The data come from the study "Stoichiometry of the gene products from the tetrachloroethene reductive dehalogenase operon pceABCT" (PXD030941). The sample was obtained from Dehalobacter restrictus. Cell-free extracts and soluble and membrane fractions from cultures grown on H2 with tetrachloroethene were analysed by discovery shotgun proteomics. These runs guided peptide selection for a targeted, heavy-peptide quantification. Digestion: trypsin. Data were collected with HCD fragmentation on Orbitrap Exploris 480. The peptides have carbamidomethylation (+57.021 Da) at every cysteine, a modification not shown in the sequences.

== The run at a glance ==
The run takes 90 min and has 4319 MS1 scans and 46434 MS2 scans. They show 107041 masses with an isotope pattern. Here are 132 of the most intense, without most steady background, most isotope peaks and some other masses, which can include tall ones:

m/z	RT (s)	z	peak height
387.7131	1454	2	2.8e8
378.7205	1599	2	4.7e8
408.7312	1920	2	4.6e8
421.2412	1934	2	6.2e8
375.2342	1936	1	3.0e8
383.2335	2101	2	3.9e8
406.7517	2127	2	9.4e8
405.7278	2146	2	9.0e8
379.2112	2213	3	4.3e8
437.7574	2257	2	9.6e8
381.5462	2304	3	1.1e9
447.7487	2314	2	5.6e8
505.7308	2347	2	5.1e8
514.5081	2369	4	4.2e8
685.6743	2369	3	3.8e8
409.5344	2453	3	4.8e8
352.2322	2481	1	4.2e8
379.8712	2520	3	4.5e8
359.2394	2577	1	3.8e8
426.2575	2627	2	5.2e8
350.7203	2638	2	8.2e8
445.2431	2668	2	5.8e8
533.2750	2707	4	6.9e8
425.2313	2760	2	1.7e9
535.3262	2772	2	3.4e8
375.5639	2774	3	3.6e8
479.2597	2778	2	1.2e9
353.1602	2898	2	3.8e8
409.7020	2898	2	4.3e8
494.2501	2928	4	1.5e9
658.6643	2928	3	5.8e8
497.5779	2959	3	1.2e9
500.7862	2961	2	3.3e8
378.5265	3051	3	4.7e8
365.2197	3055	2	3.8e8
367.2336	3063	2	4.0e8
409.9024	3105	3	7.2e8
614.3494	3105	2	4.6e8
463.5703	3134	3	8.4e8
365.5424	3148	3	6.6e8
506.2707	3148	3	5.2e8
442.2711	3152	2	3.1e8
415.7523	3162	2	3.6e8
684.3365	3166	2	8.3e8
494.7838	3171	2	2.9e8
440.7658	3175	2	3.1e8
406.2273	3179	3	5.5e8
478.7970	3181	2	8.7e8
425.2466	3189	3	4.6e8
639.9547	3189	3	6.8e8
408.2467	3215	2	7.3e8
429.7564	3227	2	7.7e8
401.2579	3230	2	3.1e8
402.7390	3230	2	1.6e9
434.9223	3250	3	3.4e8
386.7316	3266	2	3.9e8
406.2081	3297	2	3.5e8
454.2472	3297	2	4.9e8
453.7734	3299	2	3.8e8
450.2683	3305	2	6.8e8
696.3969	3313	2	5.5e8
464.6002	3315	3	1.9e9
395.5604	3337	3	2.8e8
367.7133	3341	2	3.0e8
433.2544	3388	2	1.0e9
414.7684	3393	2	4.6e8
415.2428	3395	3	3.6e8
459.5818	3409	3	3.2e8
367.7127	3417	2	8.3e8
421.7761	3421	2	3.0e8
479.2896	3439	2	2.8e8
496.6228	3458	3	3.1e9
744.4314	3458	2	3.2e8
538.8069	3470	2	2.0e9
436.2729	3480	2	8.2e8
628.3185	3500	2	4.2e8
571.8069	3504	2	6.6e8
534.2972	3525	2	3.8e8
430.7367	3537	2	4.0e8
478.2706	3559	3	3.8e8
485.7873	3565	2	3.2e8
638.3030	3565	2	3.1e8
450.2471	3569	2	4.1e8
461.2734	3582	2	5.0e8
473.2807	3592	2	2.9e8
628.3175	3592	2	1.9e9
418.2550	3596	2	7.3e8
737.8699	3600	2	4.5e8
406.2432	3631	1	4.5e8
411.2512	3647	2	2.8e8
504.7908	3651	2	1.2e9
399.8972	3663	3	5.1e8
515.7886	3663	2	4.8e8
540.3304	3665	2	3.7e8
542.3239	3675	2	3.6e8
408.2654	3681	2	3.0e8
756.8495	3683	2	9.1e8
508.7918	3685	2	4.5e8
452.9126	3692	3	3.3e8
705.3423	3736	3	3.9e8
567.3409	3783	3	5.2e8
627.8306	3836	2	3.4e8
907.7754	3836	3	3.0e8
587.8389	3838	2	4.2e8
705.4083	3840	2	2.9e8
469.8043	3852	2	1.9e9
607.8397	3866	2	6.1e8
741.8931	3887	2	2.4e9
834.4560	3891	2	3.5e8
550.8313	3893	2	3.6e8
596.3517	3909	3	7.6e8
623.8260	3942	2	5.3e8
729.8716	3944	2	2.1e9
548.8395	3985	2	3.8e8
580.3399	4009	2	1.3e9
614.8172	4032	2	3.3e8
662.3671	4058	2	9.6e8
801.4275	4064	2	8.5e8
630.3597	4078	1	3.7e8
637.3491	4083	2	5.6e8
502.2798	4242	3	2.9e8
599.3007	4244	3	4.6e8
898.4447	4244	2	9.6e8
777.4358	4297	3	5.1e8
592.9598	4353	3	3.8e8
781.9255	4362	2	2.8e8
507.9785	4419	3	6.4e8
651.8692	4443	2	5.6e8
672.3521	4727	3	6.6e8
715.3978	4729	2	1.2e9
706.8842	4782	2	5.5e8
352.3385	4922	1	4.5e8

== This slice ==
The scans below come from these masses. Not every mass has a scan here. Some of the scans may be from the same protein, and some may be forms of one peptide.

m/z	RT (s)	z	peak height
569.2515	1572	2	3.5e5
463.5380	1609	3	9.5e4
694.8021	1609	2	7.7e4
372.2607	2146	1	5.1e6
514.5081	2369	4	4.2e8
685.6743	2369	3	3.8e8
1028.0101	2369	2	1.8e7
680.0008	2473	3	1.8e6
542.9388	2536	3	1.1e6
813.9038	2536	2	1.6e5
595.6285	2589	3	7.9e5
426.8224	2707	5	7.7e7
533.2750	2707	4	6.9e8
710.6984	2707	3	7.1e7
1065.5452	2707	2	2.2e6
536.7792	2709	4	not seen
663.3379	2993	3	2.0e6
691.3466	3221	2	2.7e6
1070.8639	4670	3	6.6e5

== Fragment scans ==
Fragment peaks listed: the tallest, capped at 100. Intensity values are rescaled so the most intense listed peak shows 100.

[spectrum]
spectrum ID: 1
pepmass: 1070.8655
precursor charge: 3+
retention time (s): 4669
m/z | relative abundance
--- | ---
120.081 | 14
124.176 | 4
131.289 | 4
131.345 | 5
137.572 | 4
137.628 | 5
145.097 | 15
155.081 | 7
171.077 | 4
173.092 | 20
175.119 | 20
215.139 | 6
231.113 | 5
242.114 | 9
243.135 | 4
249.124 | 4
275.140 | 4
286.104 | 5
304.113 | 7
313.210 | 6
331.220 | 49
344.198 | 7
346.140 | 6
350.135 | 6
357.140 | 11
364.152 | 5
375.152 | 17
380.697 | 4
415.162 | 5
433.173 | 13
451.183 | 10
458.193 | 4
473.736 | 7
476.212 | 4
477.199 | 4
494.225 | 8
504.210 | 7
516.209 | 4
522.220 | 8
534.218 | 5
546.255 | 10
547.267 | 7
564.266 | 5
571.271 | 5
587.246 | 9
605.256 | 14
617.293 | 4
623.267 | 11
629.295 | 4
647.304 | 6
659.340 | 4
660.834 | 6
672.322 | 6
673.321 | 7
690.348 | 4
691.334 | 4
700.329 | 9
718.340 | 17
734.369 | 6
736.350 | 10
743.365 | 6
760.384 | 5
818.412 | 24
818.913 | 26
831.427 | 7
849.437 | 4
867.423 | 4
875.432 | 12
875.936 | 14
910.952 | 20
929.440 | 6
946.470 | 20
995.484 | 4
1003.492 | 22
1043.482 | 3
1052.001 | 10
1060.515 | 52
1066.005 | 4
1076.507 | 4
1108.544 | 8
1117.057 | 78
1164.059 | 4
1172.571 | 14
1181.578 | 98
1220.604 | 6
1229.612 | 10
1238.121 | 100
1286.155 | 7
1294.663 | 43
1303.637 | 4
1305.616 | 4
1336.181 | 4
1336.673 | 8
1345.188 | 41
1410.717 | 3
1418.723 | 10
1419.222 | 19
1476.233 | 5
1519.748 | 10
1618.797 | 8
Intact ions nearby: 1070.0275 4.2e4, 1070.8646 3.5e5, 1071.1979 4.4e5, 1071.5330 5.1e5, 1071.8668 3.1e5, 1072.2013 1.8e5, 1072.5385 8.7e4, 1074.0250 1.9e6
Likeliest peptide: ATSDFTLLELNNAANPAFNLFWAGWDRR 99%
Protein: Protease 1 (P15636, Achromobacter lyticus), a common contaminant
Annotation:
1238.121 → y21^2
1181.578 → y20^2
1117.057 → y19^2
1060.515 → y18^2
331.220 → y2
1294.663 → y22^2
1345.188 → y23^2
818.913 → y13^2 13C
818.412 → y13^2
1003.492 → y17^2
946.470 → y7
173.092 → b2
910.952 → y15^2
175.119 → y1
1419.222 → y24^2 13C
718.340 → b7-18
375.152 → b4
145.097 → a2
875.936 → y14^2 13C
120.081 → imm(F)
605.256 → b6-18
1172.571 → y20-18^2
875.432 → y14^2
357.140 → b4-18
623.267 → b6
1052.001 → y18-17^2
451.183 → int(TSDF)
736.350 → b7
1519.748 → y26^2
1229.612 → y21-17^2
1418.723 → y24^2
242.114 → b3-18
1336.673 → y23-17^2
494.225 → a5
1618.797 → y13-17
1108.544 → y19-17^2
522.220 → b5
304.113 → int(TSD)
831.427 → b8-18
547.267 → y8^2
155.081 → b2-18
1286.155 → y22-17^2
504.210 → b5-18
473.736 → y7^2
346.140 → int(DFT-18)
350.135 → int(SDF)
929.440 → y7-17
215.139 → int(TL)
734.369 → y11^2
743.365 → y6-17
313.210 → y2-18
660.834 → y10^2
672.322 → y5-17
1476.233 → y25^2
286.104 → int(TSD-18)
760.384 → y6
231.113 → int(FT-18)
364.152 → int(DFT)
380.697 → y6^2
1303.637 → y10-17
849.437 → b8
249.124 → int(FT)
1336.181 → y23-18^2
1076.507 → y8-17
243.135 → int(LE)

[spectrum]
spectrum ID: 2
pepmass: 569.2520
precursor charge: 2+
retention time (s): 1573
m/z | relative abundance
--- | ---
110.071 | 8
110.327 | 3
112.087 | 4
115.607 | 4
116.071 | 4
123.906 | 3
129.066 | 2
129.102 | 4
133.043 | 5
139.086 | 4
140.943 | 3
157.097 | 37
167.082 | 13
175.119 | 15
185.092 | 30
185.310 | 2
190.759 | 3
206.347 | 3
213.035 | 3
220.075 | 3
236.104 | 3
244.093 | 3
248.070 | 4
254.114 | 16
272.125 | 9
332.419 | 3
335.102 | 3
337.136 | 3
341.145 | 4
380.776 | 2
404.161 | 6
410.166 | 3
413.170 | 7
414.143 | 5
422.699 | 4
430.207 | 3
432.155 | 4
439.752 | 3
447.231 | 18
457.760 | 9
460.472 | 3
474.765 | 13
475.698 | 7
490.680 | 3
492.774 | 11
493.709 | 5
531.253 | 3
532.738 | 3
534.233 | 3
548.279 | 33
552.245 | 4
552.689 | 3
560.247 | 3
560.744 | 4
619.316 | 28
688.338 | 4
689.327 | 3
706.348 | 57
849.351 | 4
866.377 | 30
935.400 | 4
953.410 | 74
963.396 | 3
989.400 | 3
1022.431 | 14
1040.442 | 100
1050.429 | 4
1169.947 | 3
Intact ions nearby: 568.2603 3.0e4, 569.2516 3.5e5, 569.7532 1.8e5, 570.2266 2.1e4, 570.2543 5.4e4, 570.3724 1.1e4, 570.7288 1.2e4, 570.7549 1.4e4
Likeliest peptide: PSSCSATGTNR 99%
Protein: Protease 1 (P15636, Achromobacter lyticus), a common contaminant
Annotation:
1040.442 → y10
953.410 → y9
706.348 → y7
157.097 → a2
548.279 → y5
866.377 → y8
185.092 → b2
619.316 → y6
447.231 → y4
254.114 → b3-18
175.119 → y1
1022.431 → y10-18
167.082 → b2-18
272.125 → b3
404.161 → a4
414.143 → b4-18
133.043 → imm(C(cam))
248.070 → int(SC)
935.400 → y9-18
112.087 → imm(R-17)
432.155 → b4
560.744 → prec-17^2
688.338 → y7-18
220.075 → int(SC-28)
560.247 → prec-18^2
689.327 → y7-17
531.253 → y5-17
335.102 → int(SSC)
430.207 → y4-17

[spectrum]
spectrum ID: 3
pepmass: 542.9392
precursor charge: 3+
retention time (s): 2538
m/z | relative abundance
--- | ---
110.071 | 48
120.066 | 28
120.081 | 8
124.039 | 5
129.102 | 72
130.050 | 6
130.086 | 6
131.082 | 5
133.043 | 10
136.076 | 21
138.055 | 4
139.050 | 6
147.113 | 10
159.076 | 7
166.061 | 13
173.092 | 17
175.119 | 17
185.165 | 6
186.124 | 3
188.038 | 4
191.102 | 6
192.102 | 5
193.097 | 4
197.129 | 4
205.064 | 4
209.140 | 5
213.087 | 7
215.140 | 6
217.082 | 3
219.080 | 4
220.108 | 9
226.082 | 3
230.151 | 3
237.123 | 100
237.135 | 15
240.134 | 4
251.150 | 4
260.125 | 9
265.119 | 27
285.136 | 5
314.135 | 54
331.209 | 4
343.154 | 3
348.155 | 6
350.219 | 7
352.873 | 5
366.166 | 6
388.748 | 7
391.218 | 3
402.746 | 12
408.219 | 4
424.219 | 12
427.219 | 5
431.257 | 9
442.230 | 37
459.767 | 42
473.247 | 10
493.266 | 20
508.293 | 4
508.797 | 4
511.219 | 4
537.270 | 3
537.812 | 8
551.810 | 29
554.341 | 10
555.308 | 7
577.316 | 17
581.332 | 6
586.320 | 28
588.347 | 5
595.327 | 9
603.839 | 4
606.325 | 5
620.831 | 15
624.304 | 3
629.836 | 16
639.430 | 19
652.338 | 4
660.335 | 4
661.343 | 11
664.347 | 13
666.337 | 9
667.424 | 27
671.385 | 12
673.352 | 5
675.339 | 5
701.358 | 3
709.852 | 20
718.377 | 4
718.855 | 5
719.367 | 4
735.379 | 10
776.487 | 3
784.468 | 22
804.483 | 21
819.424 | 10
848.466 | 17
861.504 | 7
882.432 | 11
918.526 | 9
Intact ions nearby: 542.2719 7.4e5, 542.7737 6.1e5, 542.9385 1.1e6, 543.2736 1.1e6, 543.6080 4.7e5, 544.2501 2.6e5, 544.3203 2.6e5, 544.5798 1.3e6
Likeliest peptide: RVLGQLHGGPSSCSAT 99%
Protein: Protease 1 (P15636, Achromobacter lyticus), a common contaminant
Annotation:
110.071 → imm(H)
459.767 → b9^2
551.810 → b11^2
586.320 → b12-18^2
120.066 → y1
667.424 → b6
804.483 → b7
709.852 → b14-18^2
639.430 → a6
173.092 → y2-18
402.746 → b7^2
554.341 → b5
133.043 → imm(C(cam))
260.125 → y3-18
431.257 → b8^2
918.526 → b9
595.327 → b12^2
666.337 → b13-18^2
120.081 → b2-17^2
861.504 → b8
191.102 → y2
675.339 → b13^2
718.855 → b14^2
508.797 → b10^2 13C
508.293 → b10^2
776.487 → a7

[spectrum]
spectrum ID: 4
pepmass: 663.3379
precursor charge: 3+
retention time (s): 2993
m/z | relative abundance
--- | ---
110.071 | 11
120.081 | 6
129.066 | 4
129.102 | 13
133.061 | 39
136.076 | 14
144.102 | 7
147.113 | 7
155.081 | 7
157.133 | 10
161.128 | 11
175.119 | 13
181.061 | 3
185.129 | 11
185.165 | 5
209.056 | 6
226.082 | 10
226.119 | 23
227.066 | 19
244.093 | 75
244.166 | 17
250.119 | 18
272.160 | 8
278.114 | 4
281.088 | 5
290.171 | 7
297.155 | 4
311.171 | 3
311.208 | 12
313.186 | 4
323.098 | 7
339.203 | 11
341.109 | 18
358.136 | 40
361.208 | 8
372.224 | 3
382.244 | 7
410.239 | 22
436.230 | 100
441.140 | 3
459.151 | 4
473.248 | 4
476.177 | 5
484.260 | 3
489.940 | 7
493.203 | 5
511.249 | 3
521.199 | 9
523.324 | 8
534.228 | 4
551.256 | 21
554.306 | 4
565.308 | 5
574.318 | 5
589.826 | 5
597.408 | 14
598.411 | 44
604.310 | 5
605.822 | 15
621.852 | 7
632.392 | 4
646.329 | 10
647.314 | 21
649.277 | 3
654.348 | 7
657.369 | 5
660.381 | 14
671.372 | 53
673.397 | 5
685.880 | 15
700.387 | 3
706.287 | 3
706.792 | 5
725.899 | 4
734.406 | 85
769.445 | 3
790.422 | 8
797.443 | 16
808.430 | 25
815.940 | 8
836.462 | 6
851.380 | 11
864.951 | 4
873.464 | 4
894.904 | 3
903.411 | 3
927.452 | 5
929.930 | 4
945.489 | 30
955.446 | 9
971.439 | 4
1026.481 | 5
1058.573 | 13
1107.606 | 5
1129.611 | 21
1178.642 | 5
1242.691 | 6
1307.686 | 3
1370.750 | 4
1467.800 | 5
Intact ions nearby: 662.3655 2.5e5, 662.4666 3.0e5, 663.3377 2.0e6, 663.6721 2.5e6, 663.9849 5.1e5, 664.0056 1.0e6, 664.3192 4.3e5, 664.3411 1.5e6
Likeliest peptide: DQNYPGAIAIHHPNVAE(me)K 90%
Protein: Protease 1 (P15636, Achromobacter lyticus), a common contaminant
Annotation:
734.406 → y14^2
244.093 → b2
671.372 → y6
358.136 → b3
945.489 → y8
808.430 → y7
226.119 → int(PGA)
410.239 → int(PGAIA)
1129.611 → y10
227.066 → b2-17
250.119 → int(NY-28)
341.109 → b3-17
685.880 → y13^2
136.076 → imm(Y)
1058.573 → y9
129.102 → y1-18
339.203 → int(PGAI)
185.129 → int(AI)
110.071 → imm(H)
157.133 → int(AI-28)
226.082 → b2-18
521.199 → b4
361.208 → y3
790.422 → y7-18
523.324 → int(PGAIAI)
272.160 → y2-18
815.940 → y15^2
654.348 → y6-17
621.852 → y11^2
155.081 → int(PG)
147.113 → y1
290.171 → y2
1242.691 → y11
493.203 → a4
657.369 → y12^2
1467.800 → y14
574.318 → y5
1026.481 → b10-17
565.308 → y10^2
473.248 → y8^2
278.114 → int(NY)
129.066 → int(GA)
725.899 → y14-17^2
313.186 → int(GAIA)
1370.750 → y13
311.171 → int(PNV)

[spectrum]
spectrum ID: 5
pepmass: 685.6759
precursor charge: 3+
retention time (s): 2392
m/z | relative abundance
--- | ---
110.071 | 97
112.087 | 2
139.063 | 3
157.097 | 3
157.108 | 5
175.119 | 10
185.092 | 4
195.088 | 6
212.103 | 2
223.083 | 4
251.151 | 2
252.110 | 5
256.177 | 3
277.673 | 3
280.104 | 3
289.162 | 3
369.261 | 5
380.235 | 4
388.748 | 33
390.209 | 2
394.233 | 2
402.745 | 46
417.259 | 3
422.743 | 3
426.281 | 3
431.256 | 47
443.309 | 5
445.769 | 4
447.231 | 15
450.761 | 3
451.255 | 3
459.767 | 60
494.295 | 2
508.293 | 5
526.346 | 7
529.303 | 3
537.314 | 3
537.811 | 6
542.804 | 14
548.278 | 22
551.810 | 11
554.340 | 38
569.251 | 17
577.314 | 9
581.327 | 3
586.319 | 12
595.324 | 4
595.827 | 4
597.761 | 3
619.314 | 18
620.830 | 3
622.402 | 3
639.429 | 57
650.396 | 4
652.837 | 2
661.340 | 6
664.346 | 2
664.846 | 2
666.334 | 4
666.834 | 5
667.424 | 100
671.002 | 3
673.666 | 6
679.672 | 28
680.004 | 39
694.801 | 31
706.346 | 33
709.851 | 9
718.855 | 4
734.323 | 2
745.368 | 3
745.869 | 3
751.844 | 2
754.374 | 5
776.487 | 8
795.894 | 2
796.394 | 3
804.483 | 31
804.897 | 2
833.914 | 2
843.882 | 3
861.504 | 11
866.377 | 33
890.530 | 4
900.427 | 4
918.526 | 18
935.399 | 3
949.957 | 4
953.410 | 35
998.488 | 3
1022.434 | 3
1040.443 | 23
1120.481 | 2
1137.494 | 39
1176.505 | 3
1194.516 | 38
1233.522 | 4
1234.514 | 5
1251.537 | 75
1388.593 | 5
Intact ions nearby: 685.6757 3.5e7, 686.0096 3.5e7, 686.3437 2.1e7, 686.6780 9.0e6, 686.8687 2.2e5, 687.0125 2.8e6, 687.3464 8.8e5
Compared with scan 3, this peptide measures about 428.21 Da heavier. Shared peaks include scan 3's b8, b8^2, b9, b9^2, b10^2, b11^2, b12^2 and b14^2. Moved by the same mass: scan 3's y1 to 548.278 (y5 here), y2 to 619.314 (y6 here).
Likeliest peptide: RVLGQLHGGPSSCSATGTNR 99%
Protein: Protease 1 (P15636, Achromobacter lyticus), a common contaminant
Annotation:
667.424 → b6
110.071 → imm(H)
1251.537 → y13
459.767 → b9^2
639.429 → a6
431.256 → b8^2
402.745 → b7^2
680.004 → prec-17^3
1137.494 → y11
1194.516 → y12
554.340 → b5
953.410 → y9
706.346 → y7
866.377 → y8
694.801 → y14^2
804.483 → b7
679.672 → prec-18^3
1040.443 → y10
548.278 → y5
619.314 → y6
918.526 → b9
569.251 → y11^2
447.231 → y4
542.804 → b11-18^2
586.319 → b12-18^2
861.504 → b8
551.810 → b11^2
175.119 → y1
709.851 → b14-18^2
776.487 → a7
526.346 → a5
195.088 → int(HG)
369.261 → b3
508.293 → b10^2
666.834 → b13-18^2 13C
1388.593 → y14
1234.514 → y13-17
252.110 → int(HGG)
754.374 → b15^2
157.108 → y1-18
650.396 → b6-17
1233.522 → y13-18
595.827 → b12^2 13C
890.530 → a9
595.324 → b12^2
185.092 → int(PS)
666.334 → b13-18^2
949.957 → y19^2
900.427 → y18^2
718.855 → b14^2
157.097 → int(PS-28)
597.761 → y12^2
745.869 → b15-18^2 13C
843.882 → y17^2
426.281 → b4
745.368 → b15-18^2
422.743 → b8-17^2
289.162 → y2
935.399 → y9-18
277.673 → b5^2
537.314 → b5-17
1176.505 → y12-18
256.177 → b2
796.394 → b16-18^2 13C
451.255 → b9-17^2
450.761 → b9-18^2
1022.434 → y10-18
390.209 → y3
804.897 → b16^2
212.103 → int(GGP)
251.151 → int(LH)
394.233 → b7-17^2
795.894 → b16-18^2
112.087 → imm(R-17)

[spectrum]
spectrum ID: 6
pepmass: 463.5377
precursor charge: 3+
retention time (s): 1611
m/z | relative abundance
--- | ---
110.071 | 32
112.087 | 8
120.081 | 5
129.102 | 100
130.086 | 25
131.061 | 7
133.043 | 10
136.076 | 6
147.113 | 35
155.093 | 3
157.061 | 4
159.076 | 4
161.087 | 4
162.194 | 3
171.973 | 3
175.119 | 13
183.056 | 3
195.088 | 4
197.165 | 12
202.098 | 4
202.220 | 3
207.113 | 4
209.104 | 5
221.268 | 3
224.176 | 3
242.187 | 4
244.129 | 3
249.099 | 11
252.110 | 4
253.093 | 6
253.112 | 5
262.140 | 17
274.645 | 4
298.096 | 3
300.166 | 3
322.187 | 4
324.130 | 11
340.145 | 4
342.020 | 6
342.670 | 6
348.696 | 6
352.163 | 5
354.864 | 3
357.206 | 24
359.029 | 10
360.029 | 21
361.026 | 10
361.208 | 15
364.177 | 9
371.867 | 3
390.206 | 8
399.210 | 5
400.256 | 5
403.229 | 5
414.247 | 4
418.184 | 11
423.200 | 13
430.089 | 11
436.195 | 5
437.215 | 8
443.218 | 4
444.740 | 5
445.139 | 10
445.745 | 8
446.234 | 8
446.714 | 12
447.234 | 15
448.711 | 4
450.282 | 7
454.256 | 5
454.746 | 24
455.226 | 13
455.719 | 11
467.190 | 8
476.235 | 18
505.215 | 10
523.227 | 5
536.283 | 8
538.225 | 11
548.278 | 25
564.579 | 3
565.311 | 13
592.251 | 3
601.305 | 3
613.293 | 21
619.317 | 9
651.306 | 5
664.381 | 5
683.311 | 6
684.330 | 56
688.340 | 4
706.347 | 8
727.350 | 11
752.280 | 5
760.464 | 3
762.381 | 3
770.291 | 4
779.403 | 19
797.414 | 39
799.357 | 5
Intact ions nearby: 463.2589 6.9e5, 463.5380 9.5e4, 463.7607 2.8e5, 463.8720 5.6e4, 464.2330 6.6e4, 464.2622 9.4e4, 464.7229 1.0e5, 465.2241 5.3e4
Compared with scan 2, the neutral mass is about 251.10 Da heavier. Shared peaks include that scan's y1, y4, y5, y6 and y7. Moved by the same mass: scan 2's b2 to 436.195 (b5 here), b3 to 523.227 (b6 here).
Likeliest peptide: HGGPSSCSATGTNR 99%
Protein: Protease 1 (P15636, Achromobacter lyticus), a common contaminant
Annotation:
110.071 → imm(H)
548.278 → y5
447.234 → y4
175.119 → y1
418.184 → b5-18
133.043 → imm(C(cam))
505.215 → b6-18
619.317 → y6
706.347 → y7
112.087 → imm(R-17)
390.206 → y3
752.280 → b8-18
436.195 → b5
523.227 → b6
253.112 → b6-18^2
274.645 → y5^2
195.088 → b2
688.340 → y7-18
770.291 → b8
252.110 → b3
601.305 → y6-18

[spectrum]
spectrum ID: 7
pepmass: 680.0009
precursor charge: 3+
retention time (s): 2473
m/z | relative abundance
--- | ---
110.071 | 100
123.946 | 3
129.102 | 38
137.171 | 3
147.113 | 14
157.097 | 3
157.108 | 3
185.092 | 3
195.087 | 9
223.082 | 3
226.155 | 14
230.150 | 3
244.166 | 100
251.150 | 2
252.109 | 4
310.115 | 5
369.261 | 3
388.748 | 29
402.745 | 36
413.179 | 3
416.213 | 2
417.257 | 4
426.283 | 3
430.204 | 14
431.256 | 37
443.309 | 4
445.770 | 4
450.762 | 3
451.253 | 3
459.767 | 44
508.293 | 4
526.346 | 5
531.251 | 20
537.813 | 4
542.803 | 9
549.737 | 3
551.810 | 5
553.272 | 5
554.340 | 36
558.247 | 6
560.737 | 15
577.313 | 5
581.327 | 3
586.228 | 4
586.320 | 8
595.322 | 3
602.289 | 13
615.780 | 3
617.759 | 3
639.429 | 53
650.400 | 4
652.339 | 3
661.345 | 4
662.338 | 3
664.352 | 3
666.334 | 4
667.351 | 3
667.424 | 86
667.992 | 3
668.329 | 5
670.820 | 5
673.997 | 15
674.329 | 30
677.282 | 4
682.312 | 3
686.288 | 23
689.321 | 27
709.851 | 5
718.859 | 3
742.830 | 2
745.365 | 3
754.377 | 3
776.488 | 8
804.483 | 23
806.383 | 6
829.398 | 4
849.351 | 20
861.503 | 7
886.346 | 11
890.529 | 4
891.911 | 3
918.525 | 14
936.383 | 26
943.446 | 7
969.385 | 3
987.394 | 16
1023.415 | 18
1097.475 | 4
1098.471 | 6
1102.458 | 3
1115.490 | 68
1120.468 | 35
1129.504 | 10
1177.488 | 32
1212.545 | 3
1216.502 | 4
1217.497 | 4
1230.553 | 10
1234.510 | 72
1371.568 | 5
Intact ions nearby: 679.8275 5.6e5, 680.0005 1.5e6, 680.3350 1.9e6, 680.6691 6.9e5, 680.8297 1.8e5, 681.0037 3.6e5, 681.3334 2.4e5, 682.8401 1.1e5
Relative to scan 5, the neutral mass is about 17.03 Da lighter. The peaks in common include that scan's b8^2, b9, b9^2, b10^2, b11^2, b12^2, b14^2 and b15^2. Shifted by that mass: that scan's y4 to 430.204, y5 to 531.251, y6 to 602.289, y7 to 689.321, y8 to 849.351.
Likeliest peptide: RVLGQLHGGPSSCSATGTN(-nh3)R 70%
Protein: Protease 1 (P15636, Achromobacter lyticus), a common contaminant, if the peptide is right
Annotation:
110.071 → imm(H)
667.424 → b6
1234.510 → y13
639.429 → a6
459.767 → b9^2
431.256 → b8^2
402.745 → b7^2
554.340 → b5
1120.468 → y11
1177.488 → y12
674.329 → prec-17^3
689.321 → y7
936.383 → y9
686.288 → y14^2
804.483 → b7
849.351 → y8
531.251 → y5
1023.415 → y10
560.737 → y11^2
673.997 → prec-18^3
430.204 → y4
918.525 → b9
602.289 → y6
195.087 → int(HG)
542.803 → b11-18^2
586.320 → b12-18^2
776.488 → a7
861.503 → b8
551.810 → b11^2
709.851 → b14-18^2
1371.568 → y14
526.346 → a5
1217.497 → y13-18 13C
666.334 → b13-18^2
252.109 → int(HGG)
508.293 → b10^2
650.400 → b6-17
677.282 → y14-18^2
1216.502 → y13-18
890.529 → a9
157.097 → int(PS-28)
369.261 → b3
718.859 → b14^2
745.365 → b15-18^2
451.253 → b9-17^2
426.283 → b4
157.108 → y1-18
450.762 → b9-18^2
617.759 → y13^2
595.322 → b12^2
413.179 → y4-17
891.911 → y18^2
754.377 → b15^2
185.092 → int(PS)
1102.458 → y11-18
251.150 → int(LH)
742.830 → y15^2

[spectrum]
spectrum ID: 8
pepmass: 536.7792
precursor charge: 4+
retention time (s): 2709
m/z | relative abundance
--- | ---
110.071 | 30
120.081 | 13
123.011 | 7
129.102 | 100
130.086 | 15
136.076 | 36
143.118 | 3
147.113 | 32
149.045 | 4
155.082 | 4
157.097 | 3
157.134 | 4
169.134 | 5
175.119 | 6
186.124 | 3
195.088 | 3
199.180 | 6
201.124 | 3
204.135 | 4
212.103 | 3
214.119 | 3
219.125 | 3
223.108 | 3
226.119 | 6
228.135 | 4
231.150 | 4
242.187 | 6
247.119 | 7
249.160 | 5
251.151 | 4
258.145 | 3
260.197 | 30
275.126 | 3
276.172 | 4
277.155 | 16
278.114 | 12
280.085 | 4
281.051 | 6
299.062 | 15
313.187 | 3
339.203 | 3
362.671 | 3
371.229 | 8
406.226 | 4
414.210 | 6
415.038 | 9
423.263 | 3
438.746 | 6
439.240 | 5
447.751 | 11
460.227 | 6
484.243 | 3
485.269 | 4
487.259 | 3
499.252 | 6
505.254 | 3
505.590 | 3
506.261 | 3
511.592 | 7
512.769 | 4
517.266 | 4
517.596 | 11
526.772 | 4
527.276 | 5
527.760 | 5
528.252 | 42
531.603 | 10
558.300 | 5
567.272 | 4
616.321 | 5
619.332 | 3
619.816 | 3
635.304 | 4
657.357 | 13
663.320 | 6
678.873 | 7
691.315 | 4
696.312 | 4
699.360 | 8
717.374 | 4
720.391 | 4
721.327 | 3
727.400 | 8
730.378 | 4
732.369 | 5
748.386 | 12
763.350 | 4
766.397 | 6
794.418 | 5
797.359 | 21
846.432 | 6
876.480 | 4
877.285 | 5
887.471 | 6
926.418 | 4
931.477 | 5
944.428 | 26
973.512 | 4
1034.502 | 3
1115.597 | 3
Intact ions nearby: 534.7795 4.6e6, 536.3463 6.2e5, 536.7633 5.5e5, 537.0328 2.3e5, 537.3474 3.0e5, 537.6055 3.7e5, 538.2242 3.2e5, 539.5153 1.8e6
Likeliest peptide: RD(me)QNYPGAIAIHHPNVAEK 55%; or R(me)DQNYPGAIAIHHPNVAEK 35%
Protein: Protease 1 (P15636, Achromobacter lyticus), a common contaminant
Annotation under the best match:
129.102 → y1-18
528.252 → b4
136.076 → imm(Y)
147.113 → y1
110.071 → imm(H)
130.086 → y1-17
657.357 → y6
727.400 → y14^2
678.873 → y13^2
663.320 → a5
226.119 → int(PGA)
414.210 → b3
931.477 → y8
794.418 → y7
558.300 → y10^2
485.269 → y14^3
691.315 → b5
1115.597 → y10
313.187 → int(GAIA)
258.145 → y2-18
339.203 → int(PGAI)

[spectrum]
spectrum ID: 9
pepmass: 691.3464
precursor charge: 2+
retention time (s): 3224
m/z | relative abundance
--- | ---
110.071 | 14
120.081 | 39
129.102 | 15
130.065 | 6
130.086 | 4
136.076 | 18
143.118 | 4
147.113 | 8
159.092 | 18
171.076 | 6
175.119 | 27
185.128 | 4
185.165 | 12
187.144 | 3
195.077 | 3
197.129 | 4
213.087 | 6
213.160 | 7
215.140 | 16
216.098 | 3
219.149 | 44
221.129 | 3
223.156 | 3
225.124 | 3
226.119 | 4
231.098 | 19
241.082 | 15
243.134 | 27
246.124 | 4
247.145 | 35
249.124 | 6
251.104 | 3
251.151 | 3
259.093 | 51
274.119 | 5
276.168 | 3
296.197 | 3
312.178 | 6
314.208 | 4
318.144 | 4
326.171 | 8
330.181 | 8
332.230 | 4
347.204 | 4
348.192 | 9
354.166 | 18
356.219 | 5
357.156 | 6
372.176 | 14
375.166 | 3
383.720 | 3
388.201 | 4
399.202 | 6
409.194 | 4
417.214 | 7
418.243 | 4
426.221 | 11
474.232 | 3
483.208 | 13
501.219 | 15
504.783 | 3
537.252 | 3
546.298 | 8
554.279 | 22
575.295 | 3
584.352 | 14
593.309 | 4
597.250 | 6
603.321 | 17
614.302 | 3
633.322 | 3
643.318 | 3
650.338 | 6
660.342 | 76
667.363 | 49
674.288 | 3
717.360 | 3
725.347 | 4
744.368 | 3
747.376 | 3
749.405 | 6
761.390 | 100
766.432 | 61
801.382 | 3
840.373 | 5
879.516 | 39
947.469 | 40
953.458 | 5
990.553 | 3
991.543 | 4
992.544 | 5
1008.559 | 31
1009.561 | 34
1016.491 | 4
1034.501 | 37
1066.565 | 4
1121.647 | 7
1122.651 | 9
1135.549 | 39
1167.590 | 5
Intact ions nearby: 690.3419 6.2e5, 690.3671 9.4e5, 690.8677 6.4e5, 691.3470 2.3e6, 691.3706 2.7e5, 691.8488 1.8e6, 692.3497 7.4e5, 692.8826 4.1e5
Likeliest peptide: VFTSWTGGGAAASR(me) 40%
Protein: Protease 1 (P15636, Achromobacter lyticus), a common contaminant, if the peptide is right
Annotation:
761.390 → y9
660.342 → y8
219.149 → a2
947.469 → y10
1135.549 → y12
120.081 → imm(F)
1034.501 → y11
247.145 → b2
159.092 → imm(W)
603.321 → y7
348.192 → b3
330.181 → b3-18
546.298 → y6
417.214 → b4-18
357.156 → int(TSW-18)
347.204 → y3
418.243 → y4
1016.491 → y11-18
276.168 → y2
643.318 → y8-17
744.368 → y9-17
216.098 → int(TGG)
375.166 → int(TSW)

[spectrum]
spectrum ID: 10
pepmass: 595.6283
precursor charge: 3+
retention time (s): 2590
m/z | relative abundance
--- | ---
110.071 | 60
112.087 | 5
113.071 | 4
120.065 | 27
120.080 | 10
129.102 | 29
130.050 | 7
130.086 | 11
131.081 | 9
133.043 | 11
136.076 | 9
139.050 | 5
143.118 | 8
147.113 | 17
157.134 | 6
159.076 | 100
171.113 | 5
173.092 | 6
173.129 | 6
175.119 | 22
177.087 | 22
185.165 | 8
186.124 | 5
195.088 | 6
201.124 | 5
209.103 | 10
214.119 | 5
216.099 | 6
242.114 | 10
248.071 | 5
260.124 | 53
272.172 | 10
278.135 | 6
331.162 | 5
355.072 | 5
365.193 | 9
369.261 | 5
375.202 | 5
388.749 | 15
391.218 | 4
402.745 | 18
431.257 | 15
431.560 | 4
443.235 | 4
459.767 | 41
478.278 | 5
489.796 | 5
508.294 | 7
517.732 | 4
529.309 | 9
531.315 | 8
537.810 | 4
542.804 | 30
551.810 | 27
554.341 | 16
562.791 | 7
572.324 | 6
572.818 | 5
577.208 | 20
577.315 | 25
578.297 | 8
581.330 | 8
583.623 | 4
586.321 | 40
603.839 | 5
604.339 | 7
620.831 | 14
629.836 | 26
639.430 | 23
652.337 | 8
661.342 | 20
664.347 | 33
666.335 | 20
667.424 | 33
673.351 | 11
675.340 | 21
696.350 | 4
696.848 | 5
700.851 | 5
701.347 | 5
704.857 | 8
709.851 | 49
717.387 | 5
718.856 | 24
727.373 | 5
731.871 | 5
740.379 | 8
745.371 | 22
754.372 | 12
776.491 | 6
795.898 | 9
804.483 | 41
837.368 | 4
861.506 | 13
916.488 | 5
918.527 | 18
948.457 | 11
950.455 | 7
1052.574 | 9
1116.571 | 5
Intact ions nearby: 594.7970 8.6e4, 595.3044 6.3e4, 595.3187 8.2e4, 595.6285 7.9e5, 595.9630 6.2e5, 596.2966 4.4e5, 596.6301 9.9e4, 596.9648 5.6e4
Against scan 3, this peptide measures about 158.07 Da heavier. Shared peaks include scan 3's b8^2, b9, b9^2, b10^2, b11^2, b13^2, b14^2 and y1.
Likeliest peptide: RVLGQLHGGPSSCSATGT 99%
Protein: Protease 1 (P15636, Achromobacter lyticus), a common contaminant
Annotation:
159.076 → y2-18
110.071 → imm(H)
260.124 → y3-18
709.851 → b14-18^2
459.767 → b9^2
804.483 → b7
586.321 → b12-18^2
667.424 → b6
542.804 → b11-18^2
551.810 → b11^2
120.065 → y1
718.856 → b14^2
639.430 → a6
745.371 → b15-18^2
177.087 → y2
675.340 → b13^2
666.335 → b13-18^2
402.745 → b7^2
918.527 → b9
554.341 → b5
431.257 → b8^2
861.506 → b8
754.372 → b15^2
133.043 → imm(C(cam))
242.114 → int(GPS)
120.080 → b2-17^2
365.193 → int(LHGG)
795.898 → b16-18^2
143.118 → int(LG-28)
508.294 → b10^2
173.092 → int(AT)
195.088 → int(HG)
776.491 → a7
278.135 → y3
331.162 → y4-18
369.261 → b3
248.071 → int(SC)
112.087 → imm(R-17)
171.113 → int(LG)

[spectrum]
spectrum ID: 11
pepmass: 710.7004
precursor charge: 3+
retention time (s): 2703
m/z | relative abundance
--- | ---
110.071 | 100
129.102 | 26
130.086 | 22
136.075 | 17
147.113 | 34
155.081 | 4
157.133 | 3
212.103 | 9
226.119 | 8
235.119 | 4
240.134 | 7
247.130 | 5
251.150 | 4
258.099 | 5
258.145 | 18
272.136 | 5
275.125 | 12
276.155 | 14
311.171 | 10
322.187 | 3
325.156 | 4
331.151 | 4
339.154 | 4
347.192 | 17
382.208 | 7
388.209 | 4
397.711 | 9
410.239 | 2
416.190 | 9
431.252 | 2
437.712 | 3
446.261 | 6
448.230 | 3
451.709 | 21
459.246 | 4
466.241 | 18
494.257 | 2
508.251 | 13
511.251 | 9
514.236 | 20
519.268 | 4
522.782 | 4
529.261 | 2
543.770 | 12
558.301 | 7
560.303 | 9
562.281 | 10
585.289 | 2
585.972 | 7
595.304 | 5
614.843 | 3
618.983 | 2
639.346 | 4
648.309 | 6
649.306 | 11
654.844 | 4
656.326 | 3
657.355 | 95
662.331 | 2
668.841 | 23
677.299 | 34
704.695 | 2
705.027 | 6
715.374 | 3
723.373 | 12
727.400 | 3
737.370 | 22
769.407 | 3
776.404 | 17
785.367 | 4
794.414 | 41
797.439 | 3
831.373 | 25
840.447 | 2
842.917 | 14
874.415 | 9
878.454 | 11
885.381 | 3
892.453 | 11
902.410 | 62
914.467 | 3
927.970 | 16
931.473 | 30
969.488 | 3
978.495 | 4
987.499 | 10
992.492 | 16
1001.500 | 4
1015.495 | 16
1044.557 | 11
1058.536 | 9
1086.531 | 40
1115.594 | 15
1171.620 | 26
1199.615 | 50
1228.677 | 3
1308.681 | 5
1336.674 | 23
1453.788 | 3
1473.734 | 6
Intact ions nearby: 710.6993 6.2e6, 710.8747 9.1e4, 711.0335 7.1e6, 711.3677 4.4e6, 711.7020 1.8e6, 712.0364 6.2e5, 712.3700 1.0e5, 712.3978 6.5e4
Likeliest peptide: RDQNYPGAIAIHHPNVAEK 99%
Protein: Protease 1 (P15636, Achromobacter lyticus), a common contaminant
Annotation:
110.071 → imm(H)
657.355 → y6
902.410 → b8
1199.615 → b11
794.414 → y7
1086.531 → b10
147.113 → y1
677.299 → b5
931.473 → y8
129.102 → y1-18
1171.620 → a11
831.373 → b7
668.841 → b12^2
1336.674 → b12
737.370 → b13^2
130.086 → y1-17
451.709 → b8^2
514.236 → b4
258.145 → y2-18
466.241 → y8^2
347.192 → y3
776.404 → y7-18
136.075 → imm(Y)
1015.495 → b9
992.492 → b18^2
927.970 → b17^2
1115.594 → y10
842.917 → b15^2
276.155 → y2
508.251 → b9^2
543.770 → b10^2
275.125 → int(HH)
892.453 → b16^2
1044.557 → y9
649.306 → a5
311.171 → int(PNV)
987.499 → y18^2
397.711 → y7^2
511.251 → int(PNVAE)
212.103 → int(PN)
416.190 → b7^2
1058.536 → a10
874.415 → a8
560.303 → y5
226.119 → int(PGA)
558.301 → y10^2
382.208 → int(PNVA)
446.261 → y4
1473.734 → b13
705.027 → prec-17^3
1308.681 → a12
272.136 → b2
247.130 → int(HH-28)
459.246 → int(AIHH)
339.154 → b5^2
155.081 → int(PG)
639.346 → y6-18
251.150 → int(IH)
235.119 → int(HP)
388.209 → int(IHH)
522.782 → y9^2
978.495 → y18-18^2
322.187 → int(AIH)
614.843 → y11^2
1228.677 → y11
727.400 → y14^2
885.381 → b8-17
448.230 → int(HPNV)
1453.788 → y14
704.695 → prec-18^3
410.239 → int(PGAIA)

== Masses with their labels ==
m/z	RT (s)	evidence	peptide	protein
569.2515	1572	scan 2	PSSCSATGTNR	Protease 1 (P15636) of Achromobacter lyticus, a contaminant
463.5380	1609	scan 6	HGGPSSCSATGTNR	Protease 1 (P15636) of Achromobacter lyticus, a contaminant
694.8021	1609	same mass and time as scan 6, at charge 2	HGGPSSCSATGTNR	Protease 1 (P15636) of Achromobacter lyticus, a contaminant
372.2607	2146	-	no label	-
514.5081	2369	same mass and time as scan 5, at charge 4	RVLGQLHGGPSSCSATGTNR	Protease 1 (P15636) of Achromobacter lyticus, a contaminant
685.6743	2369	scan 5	RVLGQLHGGPSSCSATGTNR	Protease 1 (P15636) of Achromobacter lyticus, a contaminant
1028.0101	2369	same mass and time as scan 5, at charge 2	RVLGQLHGGPSSCSATGTNR	Protease 1 (P15636) of Achromobacter lyticus, a contaminant
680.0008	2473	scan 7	RVLGQLHGGPSSCSATGTN(-nh3)R (uncertain)	Protease 1 (P15636) of Achromobacter lyticus, a contaminant, if the peptide is right
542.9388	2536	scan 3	RVLGQLHGGPSSCSAT	Protease 1 (P15636) of Achromobacter lyticus, a contaminant
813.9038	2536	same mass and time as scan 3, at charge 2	RVLGQLHGGPSSCSAT	Protease 1 (P15636) of Achromobacter lyticus, a contaminant
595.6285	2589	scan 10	RVLGQLHGGPSSCSATGT	Protease 1 (P15636) of Achromobacter lyticus, a contaminant
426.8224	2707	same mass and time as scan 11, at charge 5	RDQNYPGAIAIHHPNVAEK	Protease 1 (P15636) of Achromobacter lyticus, a contaminant
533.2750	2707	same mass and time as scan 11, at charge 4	RDQNYPGAIAIHHPNVAEK	Protease 1 (P15636) of Achromobacter lyticus, a contaminant
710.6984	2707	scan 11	RDQNYPGAIAIHHPNVAEK	Protease 1 (P15636) of Achromobacter lyticus, a contaminant
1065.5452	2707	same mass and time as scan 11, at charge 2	RDQNYPGAIAIHHPNVAEK	Protease 1 (P15636) of Achromobacter lyticus, a contaminant
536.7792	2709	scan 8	RD(me)QNYPGAIAIHHPNVAEK (site uncertain)	Protease 1 (P15636) of Achromobacter lyticus, a contaminant
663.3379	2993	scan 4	DQNYPGAIAIHHPNVAE(me)K	Protease 1 (P15636) of Achromobacter lyticus, a contaminant
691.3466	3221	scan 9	VFTSWTGGGAAASR(me) (only a guess)	Protease 1 (P15636) of Achromobacter lyticus, a contaminant, if the peptide is right
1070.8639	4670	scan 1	ATSDFTLLELNNAANPAFNLFWAGWDRR	Protease 1 (P15636) of Achromobacter lyticus, a contaminant

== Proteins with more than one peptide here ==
- Scans 1, 2, 3, 4, 5, 6, 8, 10 and 11: 8 peptides of Protease 1 (P15636, Achromobacter lyticus), a common contaminant. These scans cover residues 315-360 and 409-428 of its 653 residues. Scans 7 and 9 may belong here too.